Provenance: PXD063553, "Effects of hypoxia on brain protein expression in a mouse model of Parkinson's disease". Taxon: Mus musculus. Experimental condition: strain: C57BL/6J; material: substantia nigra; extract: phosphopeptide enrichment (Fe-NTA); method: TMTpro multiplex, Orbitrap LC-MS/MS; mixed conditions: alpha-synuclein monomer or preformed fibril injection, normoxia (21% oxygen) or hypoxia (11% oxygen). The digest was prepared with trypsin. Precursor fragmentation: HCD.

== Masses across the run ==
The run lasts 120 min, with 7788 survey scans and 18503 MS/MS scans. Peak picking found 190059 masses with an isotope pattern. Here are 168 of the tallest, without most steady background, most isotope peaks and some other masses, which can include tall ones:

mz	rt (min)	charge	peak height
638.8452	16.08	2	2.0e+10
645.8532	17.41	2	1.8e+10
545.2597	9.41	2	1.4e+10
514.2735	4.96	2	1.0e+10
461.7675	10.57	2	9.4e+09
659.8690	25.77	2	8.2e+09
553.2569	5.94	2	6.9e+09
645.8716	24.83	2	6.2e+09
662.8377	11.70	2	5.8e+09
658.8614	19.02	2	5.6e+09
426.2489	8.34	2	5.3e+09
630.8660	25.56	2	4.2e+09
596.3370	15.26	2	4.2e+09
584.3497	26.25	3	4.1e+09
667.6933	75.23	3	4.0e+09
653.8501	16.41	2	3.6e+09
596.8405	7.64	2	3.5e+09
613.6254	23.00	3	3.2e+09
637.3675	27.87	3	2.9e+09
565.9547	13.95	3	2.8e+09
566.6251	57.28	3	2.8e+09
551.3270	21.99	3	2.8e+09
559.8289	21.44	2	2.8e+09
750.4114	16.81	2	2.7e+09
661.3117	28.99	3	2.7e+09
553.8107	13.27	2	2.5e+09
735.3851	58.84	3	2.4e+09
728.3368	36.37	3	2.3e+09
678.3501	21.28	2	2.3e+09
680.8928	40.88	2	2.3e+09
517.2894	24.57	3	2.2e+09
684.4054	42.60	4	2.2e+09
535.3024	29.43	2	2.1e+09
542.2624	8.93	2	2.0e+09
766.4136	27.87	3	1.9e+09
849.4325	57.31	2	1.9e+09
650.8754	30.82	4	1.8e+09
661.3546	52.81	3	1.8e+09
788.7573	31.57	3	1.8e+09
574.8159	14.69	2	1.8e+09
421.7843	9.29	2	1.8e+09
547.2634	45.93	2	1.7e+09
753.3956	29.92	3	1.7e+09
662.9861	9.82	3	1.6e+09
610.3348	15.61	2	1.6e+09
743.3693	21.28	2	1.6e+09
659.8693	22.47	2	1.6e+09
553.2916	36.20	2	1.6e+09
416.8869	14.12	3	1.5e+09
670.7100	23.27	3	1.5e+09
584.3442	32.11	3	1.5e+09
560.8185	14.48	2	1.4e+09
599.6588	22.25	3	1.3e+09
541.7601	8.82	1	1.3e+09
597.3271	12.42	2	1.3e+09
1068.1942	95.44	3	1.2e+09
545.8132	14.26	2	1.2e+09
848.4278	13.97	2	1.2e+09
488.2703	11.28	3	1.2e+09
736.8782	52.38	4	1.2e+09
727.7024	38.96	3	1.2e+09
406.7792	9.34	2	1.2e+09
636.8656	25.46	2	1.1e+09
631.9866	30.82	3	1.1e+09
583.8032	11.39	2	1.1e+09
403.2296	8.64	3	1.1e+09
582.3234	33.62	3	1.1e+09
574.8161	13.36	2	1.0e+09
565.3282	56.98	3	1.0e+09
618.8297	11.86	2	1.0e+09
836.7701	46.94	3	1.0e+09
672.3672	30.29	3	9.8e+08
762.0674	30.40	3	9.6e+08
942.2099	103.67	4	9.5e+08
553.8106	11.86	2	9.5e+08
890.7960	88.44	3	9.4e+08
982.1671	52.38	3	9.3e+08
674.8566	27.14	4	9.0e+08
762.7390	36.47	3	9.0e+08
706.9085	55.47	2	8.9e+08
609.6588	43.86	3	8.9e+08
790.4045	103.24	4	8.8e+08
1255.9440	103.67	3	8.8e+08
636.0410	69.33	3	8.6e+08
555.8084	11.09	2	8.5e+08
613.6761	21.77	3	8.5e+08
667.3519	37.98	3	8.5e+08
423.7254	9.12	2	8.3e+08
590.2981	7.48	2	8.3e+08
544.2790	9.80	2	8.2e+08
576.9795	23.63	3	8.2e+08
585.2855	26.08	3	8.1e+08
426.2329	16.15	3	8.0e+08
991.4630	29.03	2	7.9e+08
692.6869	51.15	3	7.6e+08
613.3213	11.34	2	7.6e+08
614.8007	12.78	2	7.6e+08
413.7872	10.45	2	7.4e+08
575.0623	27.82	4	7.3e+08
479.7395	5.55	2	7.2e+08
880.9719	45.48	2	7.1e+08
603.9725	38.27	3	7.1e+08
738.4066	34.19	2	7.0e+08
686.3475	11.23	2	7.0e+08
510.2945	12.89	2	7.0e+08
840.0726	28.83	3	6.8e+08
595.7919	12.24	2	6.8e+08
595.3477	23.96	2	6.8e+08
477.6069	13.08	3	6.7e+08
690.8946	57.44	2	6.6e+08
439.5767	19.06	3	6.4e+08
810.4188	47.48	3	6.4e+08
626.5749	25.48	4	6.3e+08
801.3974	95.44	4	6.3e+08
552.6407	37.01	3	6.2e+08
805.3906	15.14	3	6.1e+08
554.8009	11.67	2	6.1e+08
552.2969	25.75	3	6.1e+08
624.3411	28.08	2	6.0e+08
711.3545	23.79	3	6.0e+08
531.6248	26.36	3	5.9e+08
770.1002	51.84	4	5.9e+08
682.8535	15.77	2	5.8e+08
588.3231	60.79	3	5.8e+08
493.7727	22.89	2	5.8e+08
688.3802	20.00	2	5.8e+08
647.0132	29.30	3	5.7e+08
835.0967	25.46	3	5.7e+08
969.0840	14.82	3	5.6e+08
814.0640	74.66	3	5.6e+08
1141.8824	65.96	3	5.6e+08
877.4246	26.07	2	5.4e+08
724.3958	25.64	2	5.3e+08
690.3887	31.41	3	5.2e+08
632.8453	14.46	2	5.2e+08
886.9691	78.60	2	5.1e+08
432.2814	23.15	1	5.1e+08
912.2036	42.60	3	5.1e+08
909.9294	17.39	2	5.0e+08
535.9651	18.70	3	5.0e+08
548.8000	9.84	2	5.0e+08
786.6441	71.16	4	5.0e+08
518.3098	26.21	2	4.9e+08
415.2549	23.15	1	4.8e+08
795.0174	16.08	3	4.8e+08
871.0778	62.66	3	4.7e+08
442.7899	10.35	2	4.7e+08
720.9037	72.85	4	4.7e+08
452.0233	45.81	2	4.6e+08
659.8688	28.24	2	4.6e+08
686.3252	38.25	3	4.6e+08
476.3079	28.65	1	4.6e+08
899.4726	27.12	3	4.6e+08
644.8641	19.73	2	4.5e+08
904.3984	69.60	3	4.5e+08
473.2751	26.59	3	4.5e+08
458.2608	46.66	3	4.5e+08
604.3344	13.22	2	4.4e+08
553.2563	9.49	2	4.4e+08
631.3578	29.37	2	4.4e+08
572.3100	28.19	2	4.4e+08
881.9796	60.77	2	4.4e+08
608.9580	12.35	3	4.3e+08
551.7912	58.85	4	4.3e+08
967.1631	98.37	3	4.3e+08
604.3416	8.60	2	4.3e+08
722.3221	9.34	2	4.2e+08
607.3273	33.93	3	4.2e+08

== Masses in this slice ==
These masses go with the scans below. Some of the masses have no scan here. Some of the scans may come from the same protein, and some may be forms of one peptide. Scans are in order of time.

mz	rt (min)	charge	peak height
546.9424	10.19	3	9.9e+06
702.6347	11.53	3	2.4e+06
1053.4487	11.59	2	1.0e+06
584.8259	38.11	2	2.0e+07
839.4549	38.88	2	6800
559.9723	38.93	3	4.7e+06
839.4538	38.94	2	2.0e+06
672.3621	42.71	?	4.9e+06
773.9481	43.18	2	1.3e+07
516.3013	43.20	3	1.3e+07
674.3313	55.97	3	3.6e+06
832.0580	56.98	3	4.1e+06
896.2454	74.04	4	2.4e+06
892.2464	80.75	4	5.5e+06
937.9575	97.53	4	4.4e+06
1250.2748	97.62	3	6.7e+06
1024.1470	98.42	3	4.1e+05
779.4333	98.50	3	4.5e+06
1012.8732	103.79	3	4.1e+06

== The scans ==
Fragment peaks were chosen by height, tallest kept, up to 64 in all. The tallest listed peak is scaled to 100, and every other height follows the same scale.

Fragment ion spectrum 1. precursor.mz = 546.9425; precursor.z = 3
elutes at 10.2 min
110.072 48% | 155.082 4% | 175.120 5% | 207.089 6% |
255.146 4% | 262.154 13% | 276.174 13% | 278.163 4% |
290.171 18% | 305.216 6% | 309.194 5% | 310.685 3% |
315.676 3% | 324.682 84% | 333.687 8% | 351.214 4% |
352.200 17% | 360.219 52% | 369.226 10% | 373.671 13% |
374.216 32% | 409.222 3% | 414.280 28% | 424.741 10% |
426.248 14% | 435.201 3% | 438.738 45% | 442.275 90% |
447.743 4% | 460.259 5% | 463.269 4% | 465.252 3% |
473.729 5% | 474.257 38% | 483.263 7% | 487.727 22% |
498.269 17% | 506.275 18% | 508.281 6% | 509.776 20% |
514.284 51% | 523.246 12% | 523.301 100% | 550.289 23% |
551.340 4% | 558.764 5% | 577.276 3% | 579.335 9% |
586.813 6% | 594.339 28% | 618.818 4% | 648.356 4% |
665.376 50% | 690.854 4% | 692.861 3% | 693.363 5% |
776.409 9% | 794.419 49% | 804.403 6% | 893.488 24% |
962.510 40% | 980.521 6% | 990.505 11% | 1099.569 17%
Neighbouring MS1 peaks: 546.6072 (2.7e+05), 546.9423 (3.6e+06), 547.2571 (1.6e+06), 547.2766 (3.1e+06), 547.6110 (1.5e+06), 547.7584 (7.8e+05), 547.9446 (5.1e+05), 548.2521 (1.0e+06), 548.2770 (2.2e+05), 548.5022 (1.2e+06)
Suggested sequence: (tmtpro)-HHS(ph)VEAAPGPPR, firm, 99%
Fragment assignments: Imm-H 110.072; int PG 155.082; y1 175.120; y2-17 255.146; y5^2 262.154; b2^2 290.171; intact tag 305.216; b3-98^2 324.682; y3-18 351.214; y3-17 352.200; y3 369.226; b3^2 373.671; b4-98^2 374.216; y4-17 409.222; a1 414.280; y4 426.248; b5-98^2 438.738; b1 442.275; b6-98^2 474.257; b5^2 487.727; y5-17 506.275; b7-98^2 509.776; prec-98^3 514.284; b6^2 523.246; y5 523.301; y11-98^2 550.289; a2 551.340; b7^2 558.764; b2 579.335; b9-98^2 586.813; y6 594.339; b3-98 648.356; y7 665.376; y8-18 776.409; y8 794.419; y9 893.488; y10-98 962.510; y11-98 1099.569

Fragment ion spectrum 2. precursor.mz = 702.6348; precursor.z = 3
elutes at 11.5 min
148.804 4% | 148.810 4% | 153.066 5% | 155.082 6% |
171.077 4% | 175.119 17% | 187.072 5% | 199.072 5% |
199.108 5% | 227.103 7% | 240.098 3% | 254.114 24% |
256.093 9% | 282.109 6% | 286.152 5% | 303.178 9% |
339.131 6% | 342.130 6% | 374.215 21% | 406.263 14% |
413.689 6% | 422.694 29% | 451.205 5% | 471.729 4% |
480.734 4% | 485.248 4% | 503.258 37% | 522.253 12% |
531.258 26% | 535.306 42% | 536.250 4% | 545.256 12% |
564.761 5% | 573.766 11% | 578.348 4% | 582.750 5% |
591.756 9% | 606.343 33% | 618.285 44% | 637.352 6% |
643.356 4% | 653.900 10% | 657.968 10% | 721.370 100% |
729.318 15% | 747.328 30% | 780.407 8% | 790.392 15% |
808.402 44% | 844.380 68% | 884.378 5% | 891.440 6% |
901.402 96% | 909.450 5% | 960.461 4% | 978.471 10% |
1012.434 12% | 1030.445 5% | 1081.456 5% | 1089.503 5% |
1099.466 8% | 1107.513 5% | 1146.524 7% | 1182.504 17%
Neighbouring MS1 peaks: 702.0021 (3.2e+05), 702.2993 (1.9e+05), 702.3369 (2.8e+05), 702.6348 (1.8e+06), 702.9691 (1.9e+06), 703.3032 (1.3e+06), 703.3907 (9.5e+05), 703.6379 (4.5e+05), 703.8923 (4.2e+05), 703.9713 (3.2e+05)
Suggested sequence: (tmtpro)-TEADSTS(ph)EGPEDEAQR, firm, 98%
Fragment assignments: int GP 155.082; y1 175.119; int AD 187.072; int PE-28 199.108; int PE 227.103; y2-17 286.152; y2 303.178; int PED 342.130; y3 374.215; b1 406.263; y7-18^2 413.689; y7^2 422.694; y8^2 451.205; y4-18 485.248; y4 503.258; b2 535.306; a3 578.348; b3 606.343; y5 618.285; b4 721.370; y6-18 729.318; y6 747.328; a5 780.407; b5-18 790.392; b5 808.402; y7 844.380; y8-17 884.378; b6-18 891.440; y8 901.402; b6 909.450; b7-98 978.471; y9-18 1012.434; y9 1030.445; y10-98 1099.466; b8-98 1107.513

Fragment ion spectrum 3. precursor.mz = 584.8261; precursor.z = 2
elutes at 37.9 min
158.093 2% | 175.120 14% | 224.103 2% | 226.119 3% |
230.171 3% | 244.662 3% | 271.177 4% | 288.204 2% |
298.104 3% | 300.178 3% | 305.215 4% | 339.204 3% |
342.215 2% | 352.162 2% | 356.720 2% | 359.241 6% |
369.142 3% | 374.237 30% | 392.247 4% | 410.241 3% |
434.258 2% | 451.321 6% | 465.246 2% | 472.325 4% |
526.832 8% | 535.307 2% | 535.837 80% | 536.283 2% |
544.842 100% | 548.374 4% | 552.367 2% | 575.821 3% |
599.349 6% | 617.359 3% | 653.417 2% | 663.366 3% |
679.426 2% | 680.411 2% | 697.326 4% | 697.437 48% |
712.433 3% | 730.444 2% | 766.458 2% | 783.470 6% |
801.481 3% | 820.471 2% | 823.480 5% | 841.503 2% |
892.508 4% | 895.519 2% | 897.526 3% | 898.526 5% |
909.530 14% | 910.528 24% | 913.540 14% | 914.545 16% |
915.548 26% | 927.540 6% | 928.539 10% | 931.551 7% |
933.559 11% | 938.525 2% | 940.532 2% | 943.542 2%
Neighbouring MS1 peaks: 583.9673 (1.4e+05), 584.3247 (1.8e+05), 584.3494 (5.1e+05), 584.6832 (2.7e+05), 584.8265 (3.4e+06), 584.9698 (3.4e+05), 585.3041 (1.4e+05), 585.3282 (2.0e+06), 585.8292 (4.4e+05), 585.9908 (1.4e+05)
Suggested sequence: (tmtpro)-S(ph)PQLALR, firm, 99%
Fragment assignments: y1-17 158.093; y1 175.120; y2-17 271.177; y2 288.204; intact tag 305.215; int PQL 339.204; y3-17 342.215; y3 359.241; int PQLA 410.241; y4 472.325; prec-98^2 535.837; prec-18^2 575.821; b3-98 599.349; y6-17 680.411; b3 697.326; y6 697.437; b4-98 712.433; b5-98 783.470

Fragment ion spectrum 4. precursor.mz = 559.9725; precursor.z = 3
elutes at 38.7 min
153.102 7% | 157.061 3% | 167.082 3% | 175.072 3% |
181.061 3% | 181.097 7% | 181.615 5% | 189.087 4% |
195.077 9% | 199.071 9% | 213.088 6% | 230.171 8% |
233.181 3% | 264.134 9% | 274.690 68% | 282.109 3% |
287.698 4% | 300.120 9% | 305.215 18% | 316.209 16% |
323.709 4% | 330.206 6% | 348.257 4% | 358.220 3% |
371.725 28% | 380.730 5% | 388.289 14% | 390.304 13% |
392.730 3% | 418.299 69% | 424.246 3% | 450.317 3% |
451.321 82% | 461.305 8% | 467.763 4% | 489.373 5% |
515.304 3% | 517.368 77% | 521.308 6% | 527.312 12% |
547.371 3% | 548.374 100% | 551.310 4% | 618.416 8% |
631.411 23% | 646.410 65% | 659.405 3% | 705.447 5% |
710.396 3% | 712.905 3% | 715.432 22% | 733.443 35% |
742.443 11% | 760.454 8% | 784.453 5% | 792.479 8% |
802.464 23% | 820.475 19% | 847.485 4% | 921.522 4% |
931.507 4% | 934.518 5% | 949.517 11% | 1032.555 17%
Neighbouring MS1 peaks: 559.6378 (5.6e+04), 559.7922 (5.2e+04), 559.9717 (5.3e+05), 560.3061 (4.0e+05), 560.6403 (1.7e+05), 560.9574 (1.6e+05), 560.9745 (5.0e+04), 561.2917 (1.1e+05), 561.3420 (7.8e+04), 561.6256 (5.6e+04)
Suggested sequence: (tmtpro)-LVESSET(ph)PK(tmtpro), firm, 99%
Fragment assignments: int SS-18 157.061; int SS 175.072; y2^2 274.690; intact tag 305.215; y3-98^2 316.209; y4-98^2 380.730; a1 390.304; b1 418.299; y5-98^2 424.246; y1 451.321; y6-98^2 467.763; a2 489.373; b2 517.368; prec-98^3 527.312; y2 548.374; a3 618.416; y3-98 631.411; b3 646.410; a4 705.447; b4-18 715.432; b4 733.443; y4-98 760.454; a5 792.479; b5-18 802.464; b5 820.475; y5-98 847.485; a6 921.522; b6-18 931.507; y6-98 934.518; b6 949.517; b7-98 1032.555

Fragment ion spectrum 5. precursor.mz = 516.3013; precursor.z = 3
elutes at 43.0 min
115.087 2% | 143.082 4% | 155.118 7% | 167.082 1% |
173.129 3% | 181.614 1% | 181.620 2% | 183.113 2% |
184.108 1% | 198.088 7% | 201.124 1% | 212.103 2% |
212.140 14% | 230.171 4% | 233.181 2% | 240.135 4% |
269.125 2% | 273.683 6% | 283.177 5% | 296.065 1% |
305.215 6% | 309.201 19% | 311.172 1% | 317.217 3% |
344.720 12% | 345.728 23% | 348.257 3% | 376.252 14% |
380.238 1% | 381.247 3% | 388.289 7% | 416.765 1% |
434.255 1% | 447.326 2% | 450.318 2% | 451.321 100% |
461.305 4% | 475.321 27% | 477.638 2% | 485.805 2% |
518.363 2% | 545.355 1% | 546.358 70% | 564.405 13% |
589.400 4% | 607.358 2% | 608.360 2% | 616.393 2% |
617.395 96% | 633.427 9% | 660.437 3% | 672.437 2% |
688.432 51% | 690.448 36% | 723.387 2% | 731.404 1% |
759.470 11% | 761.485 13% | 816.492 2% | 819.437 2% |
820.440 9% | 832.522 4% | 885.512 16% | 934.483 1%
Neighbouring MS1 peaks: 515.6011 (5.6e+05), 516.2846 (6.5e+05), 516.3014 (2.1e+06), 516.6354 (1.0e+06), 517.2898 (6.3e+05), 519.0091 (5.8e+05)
Suggested sequence: (tmtpro)-AVAAAAGS(ph)LK(tmtpro), firm, 99%
Fragment assignments: int AA-28 115.087; int AA 143.082; int AGS(ph) 296.065; intact tag 305.215; y3-98^2 317.217; y4-98^2 345.728; a1 348.257; b1 376.252; y5-98^2 381.247; y6-98^2 416.765; a2 447.326; y1 451.321; b2 475.321; a3 518.363; b3 546.358; y2 564.405; a4 589.400; b4 617.395; y3-98 633.427; a5 660.437; b5 688.432; y4-98 690.448; y3 731.404; b6 759.470; y5-98 761.485; b7 816.492; y6-98 832.522; b8-98 885.512

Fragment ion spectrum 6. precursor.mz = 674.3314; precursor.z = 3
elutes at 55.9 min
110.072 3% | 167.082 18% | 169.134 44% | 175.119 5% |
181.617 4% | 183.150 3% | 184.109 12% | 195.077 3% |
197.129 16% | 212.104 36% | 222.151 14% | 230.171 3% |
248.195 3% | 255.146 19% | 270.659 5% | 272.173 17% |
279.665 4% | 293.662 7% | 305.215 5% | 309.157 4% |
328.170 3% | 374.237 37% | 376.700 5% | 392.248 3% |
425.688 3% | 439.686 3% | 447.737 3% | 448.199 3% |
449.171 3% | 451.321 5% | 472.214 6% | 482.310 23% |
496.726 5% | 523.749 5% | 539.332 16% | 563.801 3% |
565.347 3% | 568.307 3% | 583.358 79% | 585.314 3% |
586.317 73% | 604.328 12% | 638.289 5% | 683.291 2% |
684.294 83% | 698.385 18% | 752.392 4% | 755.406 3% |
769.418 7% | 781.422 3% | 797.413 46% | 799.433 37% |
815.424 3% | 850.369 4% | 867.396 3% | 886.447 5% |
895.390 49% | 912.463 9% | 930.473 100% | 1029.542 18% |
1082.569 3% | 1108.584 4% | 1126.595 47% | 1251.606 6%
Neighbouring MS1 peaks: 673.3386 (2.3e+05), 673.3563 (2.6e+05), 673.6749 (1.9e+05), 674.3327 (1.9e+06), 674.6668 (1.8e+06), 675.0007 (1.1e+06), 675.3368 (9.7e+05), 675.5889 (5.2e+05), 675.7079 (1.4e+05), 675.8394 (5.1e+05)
Suggested sequence: (tmtpro)-S(ph)PDPNPVMTDTPIPR, firm, 99%
Fragment assignments: int PV-28 169.134; y1 175.119; int PN-28 184.109; int PV 197.129; int PN 212.104; y2-17 255.146; y2 272.173; intact tag 305.215; int PNP 309.157; int PVM 328.170; int MTDT 449.171; b1 472.214; y4 482.310; y10^2 563.801; y5-18 565.347; y5 583.358; b3-98 586.317; b3 684.294; y6 698.385; y7-18 781.422; b5-98 797.413; y7 799.433; a5 867.396; b5 895.390; y8-18 912.463; y8 930.473; y9 1029.542; y10-18 1108.584; y10 1126.595

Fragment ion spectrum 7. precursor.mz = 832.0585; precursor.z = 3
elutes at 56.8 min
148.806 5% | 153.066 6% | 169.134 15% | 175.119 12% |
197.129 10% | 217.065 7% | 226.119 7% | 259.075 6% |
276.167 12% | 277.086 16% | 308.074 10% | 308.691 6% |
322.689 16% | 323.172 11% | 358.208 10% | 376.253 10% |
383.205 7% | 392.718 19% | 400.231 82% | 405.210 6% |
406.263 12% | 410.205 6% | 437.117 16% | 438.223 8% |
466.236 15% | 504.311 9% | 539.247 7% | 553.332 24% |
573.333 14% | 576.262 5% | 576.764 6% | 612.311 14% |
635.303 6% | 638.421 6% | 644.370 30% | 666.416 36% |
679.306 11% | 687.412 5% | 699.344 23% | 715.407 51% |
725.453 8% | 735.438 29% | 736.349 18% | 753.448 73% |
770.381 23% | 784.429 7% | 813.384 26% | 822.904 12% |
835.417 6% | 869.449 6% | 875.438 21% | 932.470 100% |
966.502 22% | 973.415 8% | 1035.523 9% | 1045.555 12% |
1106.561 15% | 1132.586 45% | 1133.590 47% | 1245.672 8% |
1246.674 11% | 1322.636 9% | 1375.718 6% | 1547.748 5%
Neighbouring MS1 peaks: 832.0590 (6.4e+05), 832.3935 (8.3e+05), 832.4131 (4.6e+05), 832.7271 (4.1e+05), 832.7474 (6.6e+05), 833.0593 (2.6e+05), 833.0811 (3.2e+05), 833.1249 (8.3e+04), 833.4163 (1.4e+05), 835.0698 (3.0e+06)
Suggested sequence: (tmtpro)-AQS(ph)AAC(cam)M(ox)EISLPVTTEETR, firm, 99%
Fragment assignments: y1 175.119; y2 276.167; b1 376.253; y3 405.210; int C(cam)M(ox)E 437.117; b2 504.311; b3-98 573.333; y5 635.303; b4-98 644.370; b5-98 715.407; y6 736.349; b5 813.384; y7 835.417; b6-98 875.438; y8 932.470; b6 973.415; y9 1045.555; y10 1132.586; y10 M+1 1133.590; y11 1245.672; y11 M+1 1246.674

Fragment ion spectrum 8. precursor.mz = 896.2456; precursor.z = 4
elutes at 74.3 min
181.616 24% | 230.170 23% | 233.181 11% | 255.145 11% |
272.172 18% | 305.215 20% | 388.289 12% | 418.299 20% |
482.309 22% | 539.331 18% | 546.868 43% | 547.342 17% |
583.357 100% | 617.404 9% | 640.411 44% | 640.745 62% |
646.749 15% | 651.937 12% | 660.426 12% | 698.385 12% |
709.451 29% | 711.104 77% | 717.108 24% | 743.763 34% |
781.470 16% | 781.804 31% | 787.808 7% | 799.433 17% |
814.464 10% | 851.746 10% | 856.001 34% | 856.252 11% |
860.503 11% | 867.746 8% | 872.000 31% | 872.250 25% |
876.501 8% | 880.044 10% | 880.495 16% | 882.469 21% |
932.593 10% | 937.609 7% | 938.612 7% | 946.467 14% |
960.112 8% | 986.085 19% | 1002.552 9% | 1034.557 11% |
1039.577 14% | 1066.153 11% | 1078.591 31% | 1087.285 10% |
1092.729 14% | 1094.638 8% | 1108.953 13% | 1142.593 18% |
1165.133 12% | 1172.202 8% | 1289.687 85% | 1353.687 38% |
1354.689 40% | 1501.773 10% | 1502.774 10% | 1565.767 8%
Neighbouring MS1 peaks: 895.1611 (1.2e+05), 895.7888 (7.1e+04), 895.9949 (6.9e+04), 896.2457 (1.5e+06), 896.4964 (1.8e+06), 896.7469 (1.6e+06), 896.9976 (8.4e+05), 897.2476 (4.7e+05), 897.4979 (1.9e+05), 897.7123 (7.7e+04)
Against scan 6, this peptide measures about 1560.98 Da heavier. Shared peaks include scan 6's y2, y4, y5, y6 and y7.
Suggested sequence: (tmtpro)-LELK(tmtpro)PIDK(tmtpro)S(ph)PDPNPVM(ox)TDTPIPR, firm, 99%
Fragment assignments: y2-17 255.145; y2 272.172; intact tag 305.215; b1 418.299; y4 482.309; b4^2 546.868; b2 547.342; y5 583.357; b8^3 617.404; b6^2 651.937; b3 660.426; y6 698.385; b7^2 709.451; b11^3 743.763; y7 799.433; y8-64 882.469; y8 946.467; b9-98^2 960.112; b11-98^2 1066.153; y10-64 1078.591; b4 1092.729; y10 1142.593; y12-64 1289.687; y12 1353.687; y12 M+1 1354.689; y14-64 1501.773; y14-64 M+1 1502.774; y14 1565.767

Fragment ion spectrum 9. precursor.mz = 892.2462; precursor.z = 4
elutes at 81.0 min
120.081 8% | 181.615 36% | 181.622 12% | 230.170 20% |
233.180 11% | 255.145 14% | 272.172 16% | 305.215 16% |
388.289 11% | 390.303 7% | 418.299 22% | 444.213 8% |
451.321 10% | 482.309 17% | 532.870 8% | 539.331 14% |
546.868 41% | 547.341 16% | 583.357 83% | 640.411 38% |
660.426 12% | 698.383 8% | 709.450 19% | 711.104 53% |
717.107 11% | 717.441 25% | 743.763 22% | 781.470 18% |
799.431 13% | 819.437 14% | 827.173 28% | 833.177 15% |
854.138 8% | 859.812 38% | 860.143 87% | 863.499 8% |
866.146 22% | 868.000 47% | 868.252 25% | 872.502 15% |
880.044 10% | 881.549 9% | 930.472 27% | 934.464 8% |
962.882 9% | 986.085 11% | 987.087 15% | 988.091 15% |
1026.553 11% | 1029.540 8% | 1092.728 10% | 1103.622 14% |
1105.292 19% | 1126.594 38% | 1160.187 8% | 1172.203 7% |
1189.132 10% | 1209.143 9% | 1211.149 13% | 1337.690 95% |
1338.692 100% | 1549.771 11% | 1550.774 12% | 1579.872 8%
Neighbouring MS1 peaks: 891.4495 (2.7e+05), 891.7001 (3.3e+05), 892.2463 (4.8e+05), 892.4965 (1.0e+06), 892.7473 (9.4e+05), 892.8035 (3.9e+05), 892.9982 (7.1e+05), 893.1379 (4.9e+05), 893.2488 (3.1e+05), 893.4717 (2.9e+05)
Relative to scan 8, the neutral mass is about 16.00 Da lighter. Shared peaks include that scan's b4^2, b7^2, b11^3, y2, y4, y5, y6 and y7. Shifted by that mass: that scan's y8 to 930.472, y10 to 1126.594, y12 to 1337.690, y14 to 1549.771.
Suggested sequence: (tmtpro)-LELK(tmtpro)PIDK(tmtpro)S(ph)PDPNPVMTDTPIPR, firm, 99%
Fragment assignments: y2-17 255.145; y2 272.172; intact tag 305.215; a1 390.303; b1 418.299; y4 482.309; b4^2 546.868; b2 547.341; y5 583.357; b3 660.426; y6 698.383; b7^2 709.450; b11^3 743.763; y7 799.431; y8 930.472; y9 1029.540; b4 1092.728; y10 1126.594; y12 1337.690; y12 M+1 1338.692; y14 1549.771; y14 M+1 1550.774

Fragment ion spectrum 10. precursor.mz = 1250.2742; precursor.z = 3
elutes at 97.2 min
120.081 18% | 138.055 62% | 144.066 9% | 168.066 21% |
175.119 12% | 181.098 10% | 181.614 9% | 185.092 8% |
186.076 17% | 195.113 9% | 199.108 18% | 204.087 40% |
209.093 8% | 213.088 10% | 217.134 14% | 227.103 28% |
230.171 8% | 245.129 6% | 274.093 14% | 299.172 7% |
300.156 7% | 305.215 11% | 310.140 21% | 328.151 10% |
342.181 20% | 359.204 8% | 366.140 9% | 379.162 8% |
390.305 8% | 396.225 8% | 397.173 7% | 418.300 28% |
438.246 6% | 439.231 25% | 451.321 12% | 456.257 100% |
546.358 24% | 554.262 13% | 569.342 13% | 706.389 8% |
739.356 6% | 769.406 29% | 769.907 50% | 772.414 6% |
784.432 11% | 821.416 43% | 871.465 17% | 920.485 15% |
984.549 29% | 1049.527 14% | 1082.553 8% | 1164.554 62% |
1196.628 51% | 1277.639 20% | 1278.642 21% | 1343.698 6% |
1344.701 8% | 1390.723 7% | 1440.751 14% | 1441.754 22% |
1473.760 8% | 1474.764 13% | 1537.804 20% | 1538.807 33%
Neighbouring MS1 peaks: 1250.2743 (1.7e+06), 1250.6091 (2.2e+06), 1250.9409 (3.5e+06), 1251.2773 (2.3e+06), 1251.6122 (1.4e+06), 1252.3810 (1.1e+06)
Suggested sequence: (tmtpro)-LQC(cam)DVEDIITPEPETS(ph)PPFPDLSSQLPPSR, fair, 70%; or (tmtpro)-LQC(cam)DVEDIIT(ph)PEPETSPPFPDLSSQLPPSR, speculative, 20%; or (tmtpro)-LQC(cam)DVEDIITPEPET(ph)SPPFPDLSSQLPPSR, speculative, 5%
The peaks do not settle the modification site.
Fragment assignments for the leading candidate: Imm-F 120.081; y1 175.119; int TP-18 181.098; int PS 185.092; int PP 195.113; int TP 199.108; int PE-18 209.093; int PD 213.088; int PF-28 217.134; int PE 227.103; int PF 245.129; intact tag 305.215; int TPE-18 310.140; int TPE 328.151; y3-17 342.181; y3 359.204; a1 390.305; b1 418.300; y4-18 438.246; y4-17 439.231; y4 456.257; b2 546.358; int PPFPD 554.262; y5 569.342; b3 706.389; y14^2 769.406; y14^2 M+1 769.907; y7 784.432; b4 821.416; y8 871.465; b5 920.485; y9 984.549; b6 1049.527; y10-17 1082.553; b7 1164.554; y11 1196.628; b8 1277.639; b8 M+1 1278.642; y12 1343.698; y12 M+1 1344.701; b9 1390.723; y13 1440.751; y13 M+1 1441.754; b10-18 1473.760; b10-18 M+1 1474.764; y14 1537.804; y14 M+1 1538.807

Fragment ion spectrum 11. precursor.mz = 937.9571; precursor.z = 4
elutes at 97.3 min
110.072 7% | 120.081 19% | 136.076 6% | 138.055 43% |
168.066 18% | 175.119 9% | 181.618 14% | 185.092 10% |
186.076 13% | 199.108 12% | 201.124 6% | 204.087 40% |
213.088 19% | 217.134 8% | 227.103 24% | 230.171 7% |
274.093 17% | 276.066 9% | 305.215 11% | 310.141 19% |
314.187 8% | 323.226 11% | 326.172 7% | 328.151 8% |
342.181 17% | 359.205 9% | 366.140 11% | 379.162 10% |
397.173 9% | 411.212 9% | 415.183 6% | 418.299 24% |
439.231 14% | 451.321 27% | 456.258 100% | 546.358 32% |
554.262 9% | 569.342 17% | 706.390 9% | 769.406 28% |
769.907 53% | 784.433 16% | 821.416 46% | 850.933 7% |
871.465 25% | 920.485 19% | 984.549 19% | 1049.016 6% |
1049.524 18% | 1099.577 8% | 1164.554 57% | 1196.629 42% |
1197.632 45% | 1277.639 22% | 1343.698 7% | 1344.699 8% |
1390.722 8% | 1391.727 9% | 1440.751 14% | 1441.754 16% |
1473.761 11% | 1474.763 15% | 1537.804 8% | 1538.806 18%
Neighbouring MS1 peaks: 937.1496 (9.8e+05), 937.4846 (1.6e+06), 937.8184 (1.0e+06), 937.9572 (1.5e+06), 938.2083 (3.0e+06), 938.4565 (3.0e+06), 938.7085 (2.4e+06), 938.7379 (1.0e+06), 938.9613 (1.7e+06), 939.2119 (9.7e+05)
Suggested sequence: (tmtpro)-LQC(cam)DVEDIITPEPETS(ph)PPFPDLSSQLPPSR, tentative, 60%; or (tmtpro)-LQC(cam)DVEDIIT(ph)PEPETSPPFPDLSSQLPPSR, speculative, 35%; or (tmtpro)-LQC(cam)DVEDIITPEPET(ph)SPPFPDLSSQLPPSR, speculative, 5%
The peaks do not settle the modification site.
Fragment assignments for the leading candidate: Imm-F 120.081; y1 175.119; int PS 185.092; int TP 199.108; int LS 201.124; int PD 213.088; int PE 227.103; int C(cam)D 276.066; intact tag 305.215; int TPE-18 310.141; int PDL 326.172; int TPE 328.151; y3-17 342.181; y3 359.205; b1 418.299; y4-17 439.231; y4 456.258; b2 546.358; int PPFPD 554.262; y5 569.342; b3 706.390; y14^2 769.406; y7 784.433; b4 821.416; y8 871.465; b5 920.485; y9 984.549; b6 1049.524; y10 1099.577; b7 1164.554; y11 1196.629; y11 M+1 1197.632; b8 1277.639; y12 1343.698; y12 M+1 1344.699; b9 1390.722; b9 M+1 1391.727; y13 1440.751; y13 M+1 1441.754; b10-18 1473.761; b10-18 M+1 1474.763; y14 1537.804

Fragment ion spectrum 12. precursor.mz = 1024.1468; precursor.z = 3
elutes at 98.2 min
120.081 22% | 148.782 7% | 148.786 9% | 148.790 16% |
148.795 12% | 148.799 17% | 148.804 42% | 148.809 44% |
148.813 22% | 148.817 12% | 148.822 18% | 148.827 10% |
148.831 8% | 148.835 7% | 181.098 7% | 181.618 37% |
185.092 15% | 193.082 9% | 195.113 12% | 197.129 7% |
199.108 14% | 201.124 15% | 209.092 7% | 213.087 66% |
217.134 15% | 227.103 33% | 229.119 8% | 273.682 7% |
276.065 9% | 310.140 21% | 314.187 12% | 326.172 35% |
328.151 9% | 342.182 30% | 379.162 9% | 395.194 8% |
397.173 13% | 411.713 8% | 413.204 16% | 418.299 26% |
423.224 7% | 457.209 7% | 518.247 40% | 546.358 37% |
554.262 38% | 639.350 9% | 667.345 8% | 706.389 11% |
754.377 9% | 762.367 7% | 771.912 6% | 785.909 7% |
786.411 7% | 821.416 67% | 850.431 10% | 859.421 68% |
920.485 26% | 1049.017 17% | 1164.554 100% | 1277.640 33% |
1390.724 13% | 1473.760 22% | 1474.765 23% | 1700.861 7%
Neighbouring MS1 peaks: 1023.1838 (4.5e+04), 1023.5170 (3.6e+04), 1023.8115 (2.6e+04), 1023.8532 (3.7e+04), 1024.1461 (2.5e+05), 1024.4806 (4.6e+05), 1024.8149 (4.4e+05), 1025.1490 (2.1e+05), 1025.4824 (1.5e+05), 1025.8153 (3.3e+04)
Suggested sequence: (tmtpro)-LQC(cam)DVEDIIT(ph)PEPETSPPFPDLSS, good, 95%
Fragment assignments: Imm-F 120.081; y2 193.082; int PET-18 310.140; int PDL 326.172; int PET 328.151; int PPF 342.182; int PDLS 413.204; b1 418.299; int PFPD 457.209; y5 518.247; b2 546.358; int PPFPD 554.262; int PPFPDL 667.345; b3 706.389; y7 762.367; b4 821.416; y8 859.421; b5 920.485; b7 1164.554; b8 1277.640; b9 1390.724; b10-98 1473.760; b10-98 M+1 1474.765

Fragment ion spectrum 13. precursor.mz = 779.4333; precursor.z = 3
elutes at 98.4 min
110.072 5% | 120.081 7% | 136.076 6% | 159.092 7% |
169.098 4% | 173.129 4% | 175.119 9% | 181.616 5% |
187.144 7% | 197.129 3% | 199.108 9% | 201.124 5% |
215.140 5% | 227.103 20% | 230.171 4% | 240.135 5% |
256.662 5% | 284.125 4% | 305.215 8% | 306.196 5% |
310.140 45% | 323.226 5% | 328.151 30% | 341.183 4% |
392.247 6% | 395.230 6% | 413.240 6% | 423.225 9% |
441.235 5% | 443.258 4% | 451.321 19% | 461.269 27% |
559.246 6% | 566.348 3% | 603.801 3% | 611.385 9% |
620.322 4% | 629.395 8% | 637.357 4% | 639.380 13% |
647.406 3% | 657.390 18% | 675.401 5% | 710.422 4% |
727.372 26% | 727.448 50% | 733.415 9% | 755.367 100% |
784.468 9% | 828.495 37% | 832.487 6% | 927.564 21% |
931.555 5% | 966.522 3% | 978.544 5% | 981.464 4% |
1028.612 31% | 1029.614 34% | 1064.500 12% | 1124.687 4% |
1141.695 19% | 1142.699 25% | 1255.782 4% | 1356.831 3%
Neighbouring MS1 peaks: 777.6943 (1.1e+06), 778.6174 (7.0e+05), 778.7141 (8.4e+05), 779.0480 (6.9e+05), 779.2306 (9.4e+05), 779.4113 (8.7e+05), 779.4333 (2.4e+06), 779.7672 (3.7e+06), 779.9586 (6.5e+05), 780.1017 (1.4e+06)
Suggested sequence: (tmtpro)-SS(ph)PVPETILTVTPAATVLR, firm, 98%
Fragment assignments: int PA 169.098; int TV-28 173.129; y1 175.119; int TI-28 187.144; int PV 197.129; int TP 199.108; int TV 201.124; int TI 215.140; int PE 227.103; int PAA 240.135; intact tag 305.215; int PET-18 310.140; int PET 328.151; int TPAA 341.183; b1 392.247; int PVPE 423.225; int PETI 441.235; b2-98 461.269; b2 559.246; int PVPETI 637.357; b4-98 657.390; y7-17 710.422; a4 727.372; y7 727.448; b4 755.367; y8 828.495; y16-17^2 832.487; y9 927.564; b6 981.464; y10 1028.612; y10 M+1 1029.614; b7-18 1064.500; y11 1141.695; y11 M+1 1142.699

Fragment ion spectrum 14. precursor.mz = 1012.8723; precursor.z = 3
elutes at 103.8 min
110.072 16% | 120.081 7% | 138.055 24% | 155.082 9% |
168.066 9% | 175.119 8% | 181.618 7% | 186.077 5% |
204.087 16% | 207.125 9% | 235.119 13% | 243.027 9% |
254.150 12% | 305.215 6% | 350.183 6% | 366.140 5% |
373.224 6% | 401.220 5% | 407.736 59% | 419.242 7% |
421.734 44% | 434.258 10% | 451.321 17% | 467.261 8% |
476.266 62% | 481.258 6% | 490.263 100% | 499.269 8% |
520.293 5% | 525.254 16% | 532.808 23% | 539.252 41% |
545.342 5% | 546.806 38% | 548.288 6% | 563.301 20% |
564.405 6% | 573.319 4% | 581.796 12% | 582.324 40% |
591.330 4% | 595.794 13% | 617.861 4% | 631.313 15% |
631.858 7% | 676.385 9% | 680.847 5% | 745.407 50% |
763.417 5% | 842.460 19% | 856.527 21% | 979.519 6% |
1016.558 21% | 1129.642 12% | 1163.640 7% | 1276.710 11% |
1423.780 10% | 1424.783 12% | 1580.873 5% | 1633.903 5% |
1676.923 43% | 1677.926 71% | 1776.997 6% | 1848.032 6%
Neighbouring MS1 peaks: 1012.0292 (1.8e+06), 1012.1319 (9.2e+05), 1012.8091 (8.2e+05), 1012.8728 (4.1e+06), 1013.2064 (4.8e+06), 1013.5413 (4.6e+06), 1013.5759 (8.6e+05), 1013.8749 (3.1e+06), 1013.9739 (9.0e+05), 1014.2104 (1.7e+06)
Suggested sequence: (tmtpro)-EEIS(ph)PHLAVPGVFFIC(cam)PLTGVTLR, firm, 99%
Fragment assignments: Imm-H 110.072; Imm-F 120.081; int PG 155.082; y1 175.119; int PH-28 207.125; int PH 235.119; int VPG 254.150; intact tag 305.215; int PGVF 401.220; int PHLA 419.242; b1 434.258; b6-98^2 490.263; b6^2 539.252; y5 545.342; b7-98^2 546.806; int PGVFF 548.288; b2 563.301; b8-98^2 582.324; b7^2 595.794; b8^2 631.313; b9-98^2 631.858; b3 676.385; b9^2 680.847; b4-98 745.407; b5-98 842.460; y8 856.527; b6-98 979.519; y9 1016.558; y10 1129.642; b8-98 1163.640; y11 1276.710; y12 1423.780; y12 M+1 1424.783; y15 1676.923; y15 M+1 1677.926

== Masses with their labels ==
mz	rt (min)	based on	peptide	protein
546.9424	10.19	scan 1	(tmtpro)-HHS(ph)VEAAPGPPR	Elfn1
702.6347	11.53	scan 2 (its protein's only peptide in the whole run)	(tmtpro)-TEADSTS(ph)EGPEDEAQR	Inf2 (rests on one peptide)
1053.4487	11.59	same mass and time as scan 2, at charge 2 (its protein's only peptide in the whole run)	(tmtpro)-TEADSTS(ph)EGPEDEAQR	Inf2 (rests on one peptide)
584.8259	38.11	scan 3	(tmtpro)-S(ph)PQLALR	Ubxn6
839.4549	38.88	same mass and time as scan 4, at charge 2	(tmtpro)-LVESSET(ph)PK(tmtpro)	Elfn1
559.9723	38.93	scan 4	(tmtpro)-LVESSET(ph)PK(tmtpro)	Elfn1
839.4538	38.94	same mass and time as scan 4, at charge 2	(tmtpro)-LVESSET(ph)PK(tmtpro)	Elfn1
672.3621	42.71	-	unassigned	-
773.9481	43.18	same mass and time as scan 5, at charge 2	(tmtpro)-AVAAAAGS(ph)LK(tmtpro)	Elfn1
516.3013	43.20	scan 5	(tmtpro)-AVAAAAGS(ph)LK(tmtpro)	Elfn1
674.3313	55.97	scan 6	(tmtpro)-S(ph)PDPNPVMTDTPIPR	Neo1
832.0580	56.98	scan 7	(tmtpro)-AQS(ph)AAC(cam)M(ox)EISLPVTTEETR	Stxbp5l
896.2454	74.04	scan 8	(tmtpro)-LELK(tmtpro)PIDK(tmtpro)S(ph)PDPNPVM(ox)TDTPIPR	Neo1
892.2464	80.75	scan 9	(tmtpro)-LELK(tmtpro)PIDK(tmtpro)S(ph)PDPNPVMTDTPIPR	Neo1
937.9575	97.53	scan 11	(tmtpro)-LQC(cam)DVEDIITPEPETS(ph)PPFPDLSSQLPPSR (site uncertain)	Stxbp5l
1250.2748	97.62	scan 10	(tmtpro)-LQC(cam)DVEDIITPEPETS(ph)PPFPDLSSQLPPSR (site uncertain)	Stxbp5l
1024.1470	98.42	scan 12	(tmtpro)-LQC(cam)DVEDIIT(ph)PEPETSPPFPDLSS	Stxbp5l
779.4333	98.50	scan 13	(tmtpro)-SS(ph)PVPETILTVTPAATVLR	Elfn1
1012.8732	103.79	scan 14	(tmtpro)-EEIS(ph)PHLAVPGVFFIC(cam)PLTGVTLR	Ubxn6

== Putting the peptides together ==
- Scans 1, 4, 5 and 13: 4 peptides of Protein ELFN1 (Elfn1, Q8C8T7). These scans cover residues 453-462, 511-519, 627-638 and 674-692 of its 828 residues.
- Scans 3 and 14: 2 peptides of UBX domain-containing protein 6 (Ubxn6, Q99PL6). These scans cover residues 36-42 and 110-133 of its 442 residues.
- Scans 6, 8 and 9: 2 peptides of Neogenin (Neo1, P97798). These scans cover residues 1201-1223 of its 1492 residues.
- Scans 7, 10, 11 and 12: 3 peptides of Syntaxin-binding protein 5-like (Stxbp5l, Q5DQR4). These scans cover residues 558-587 and 790-808 of its 1185 residues.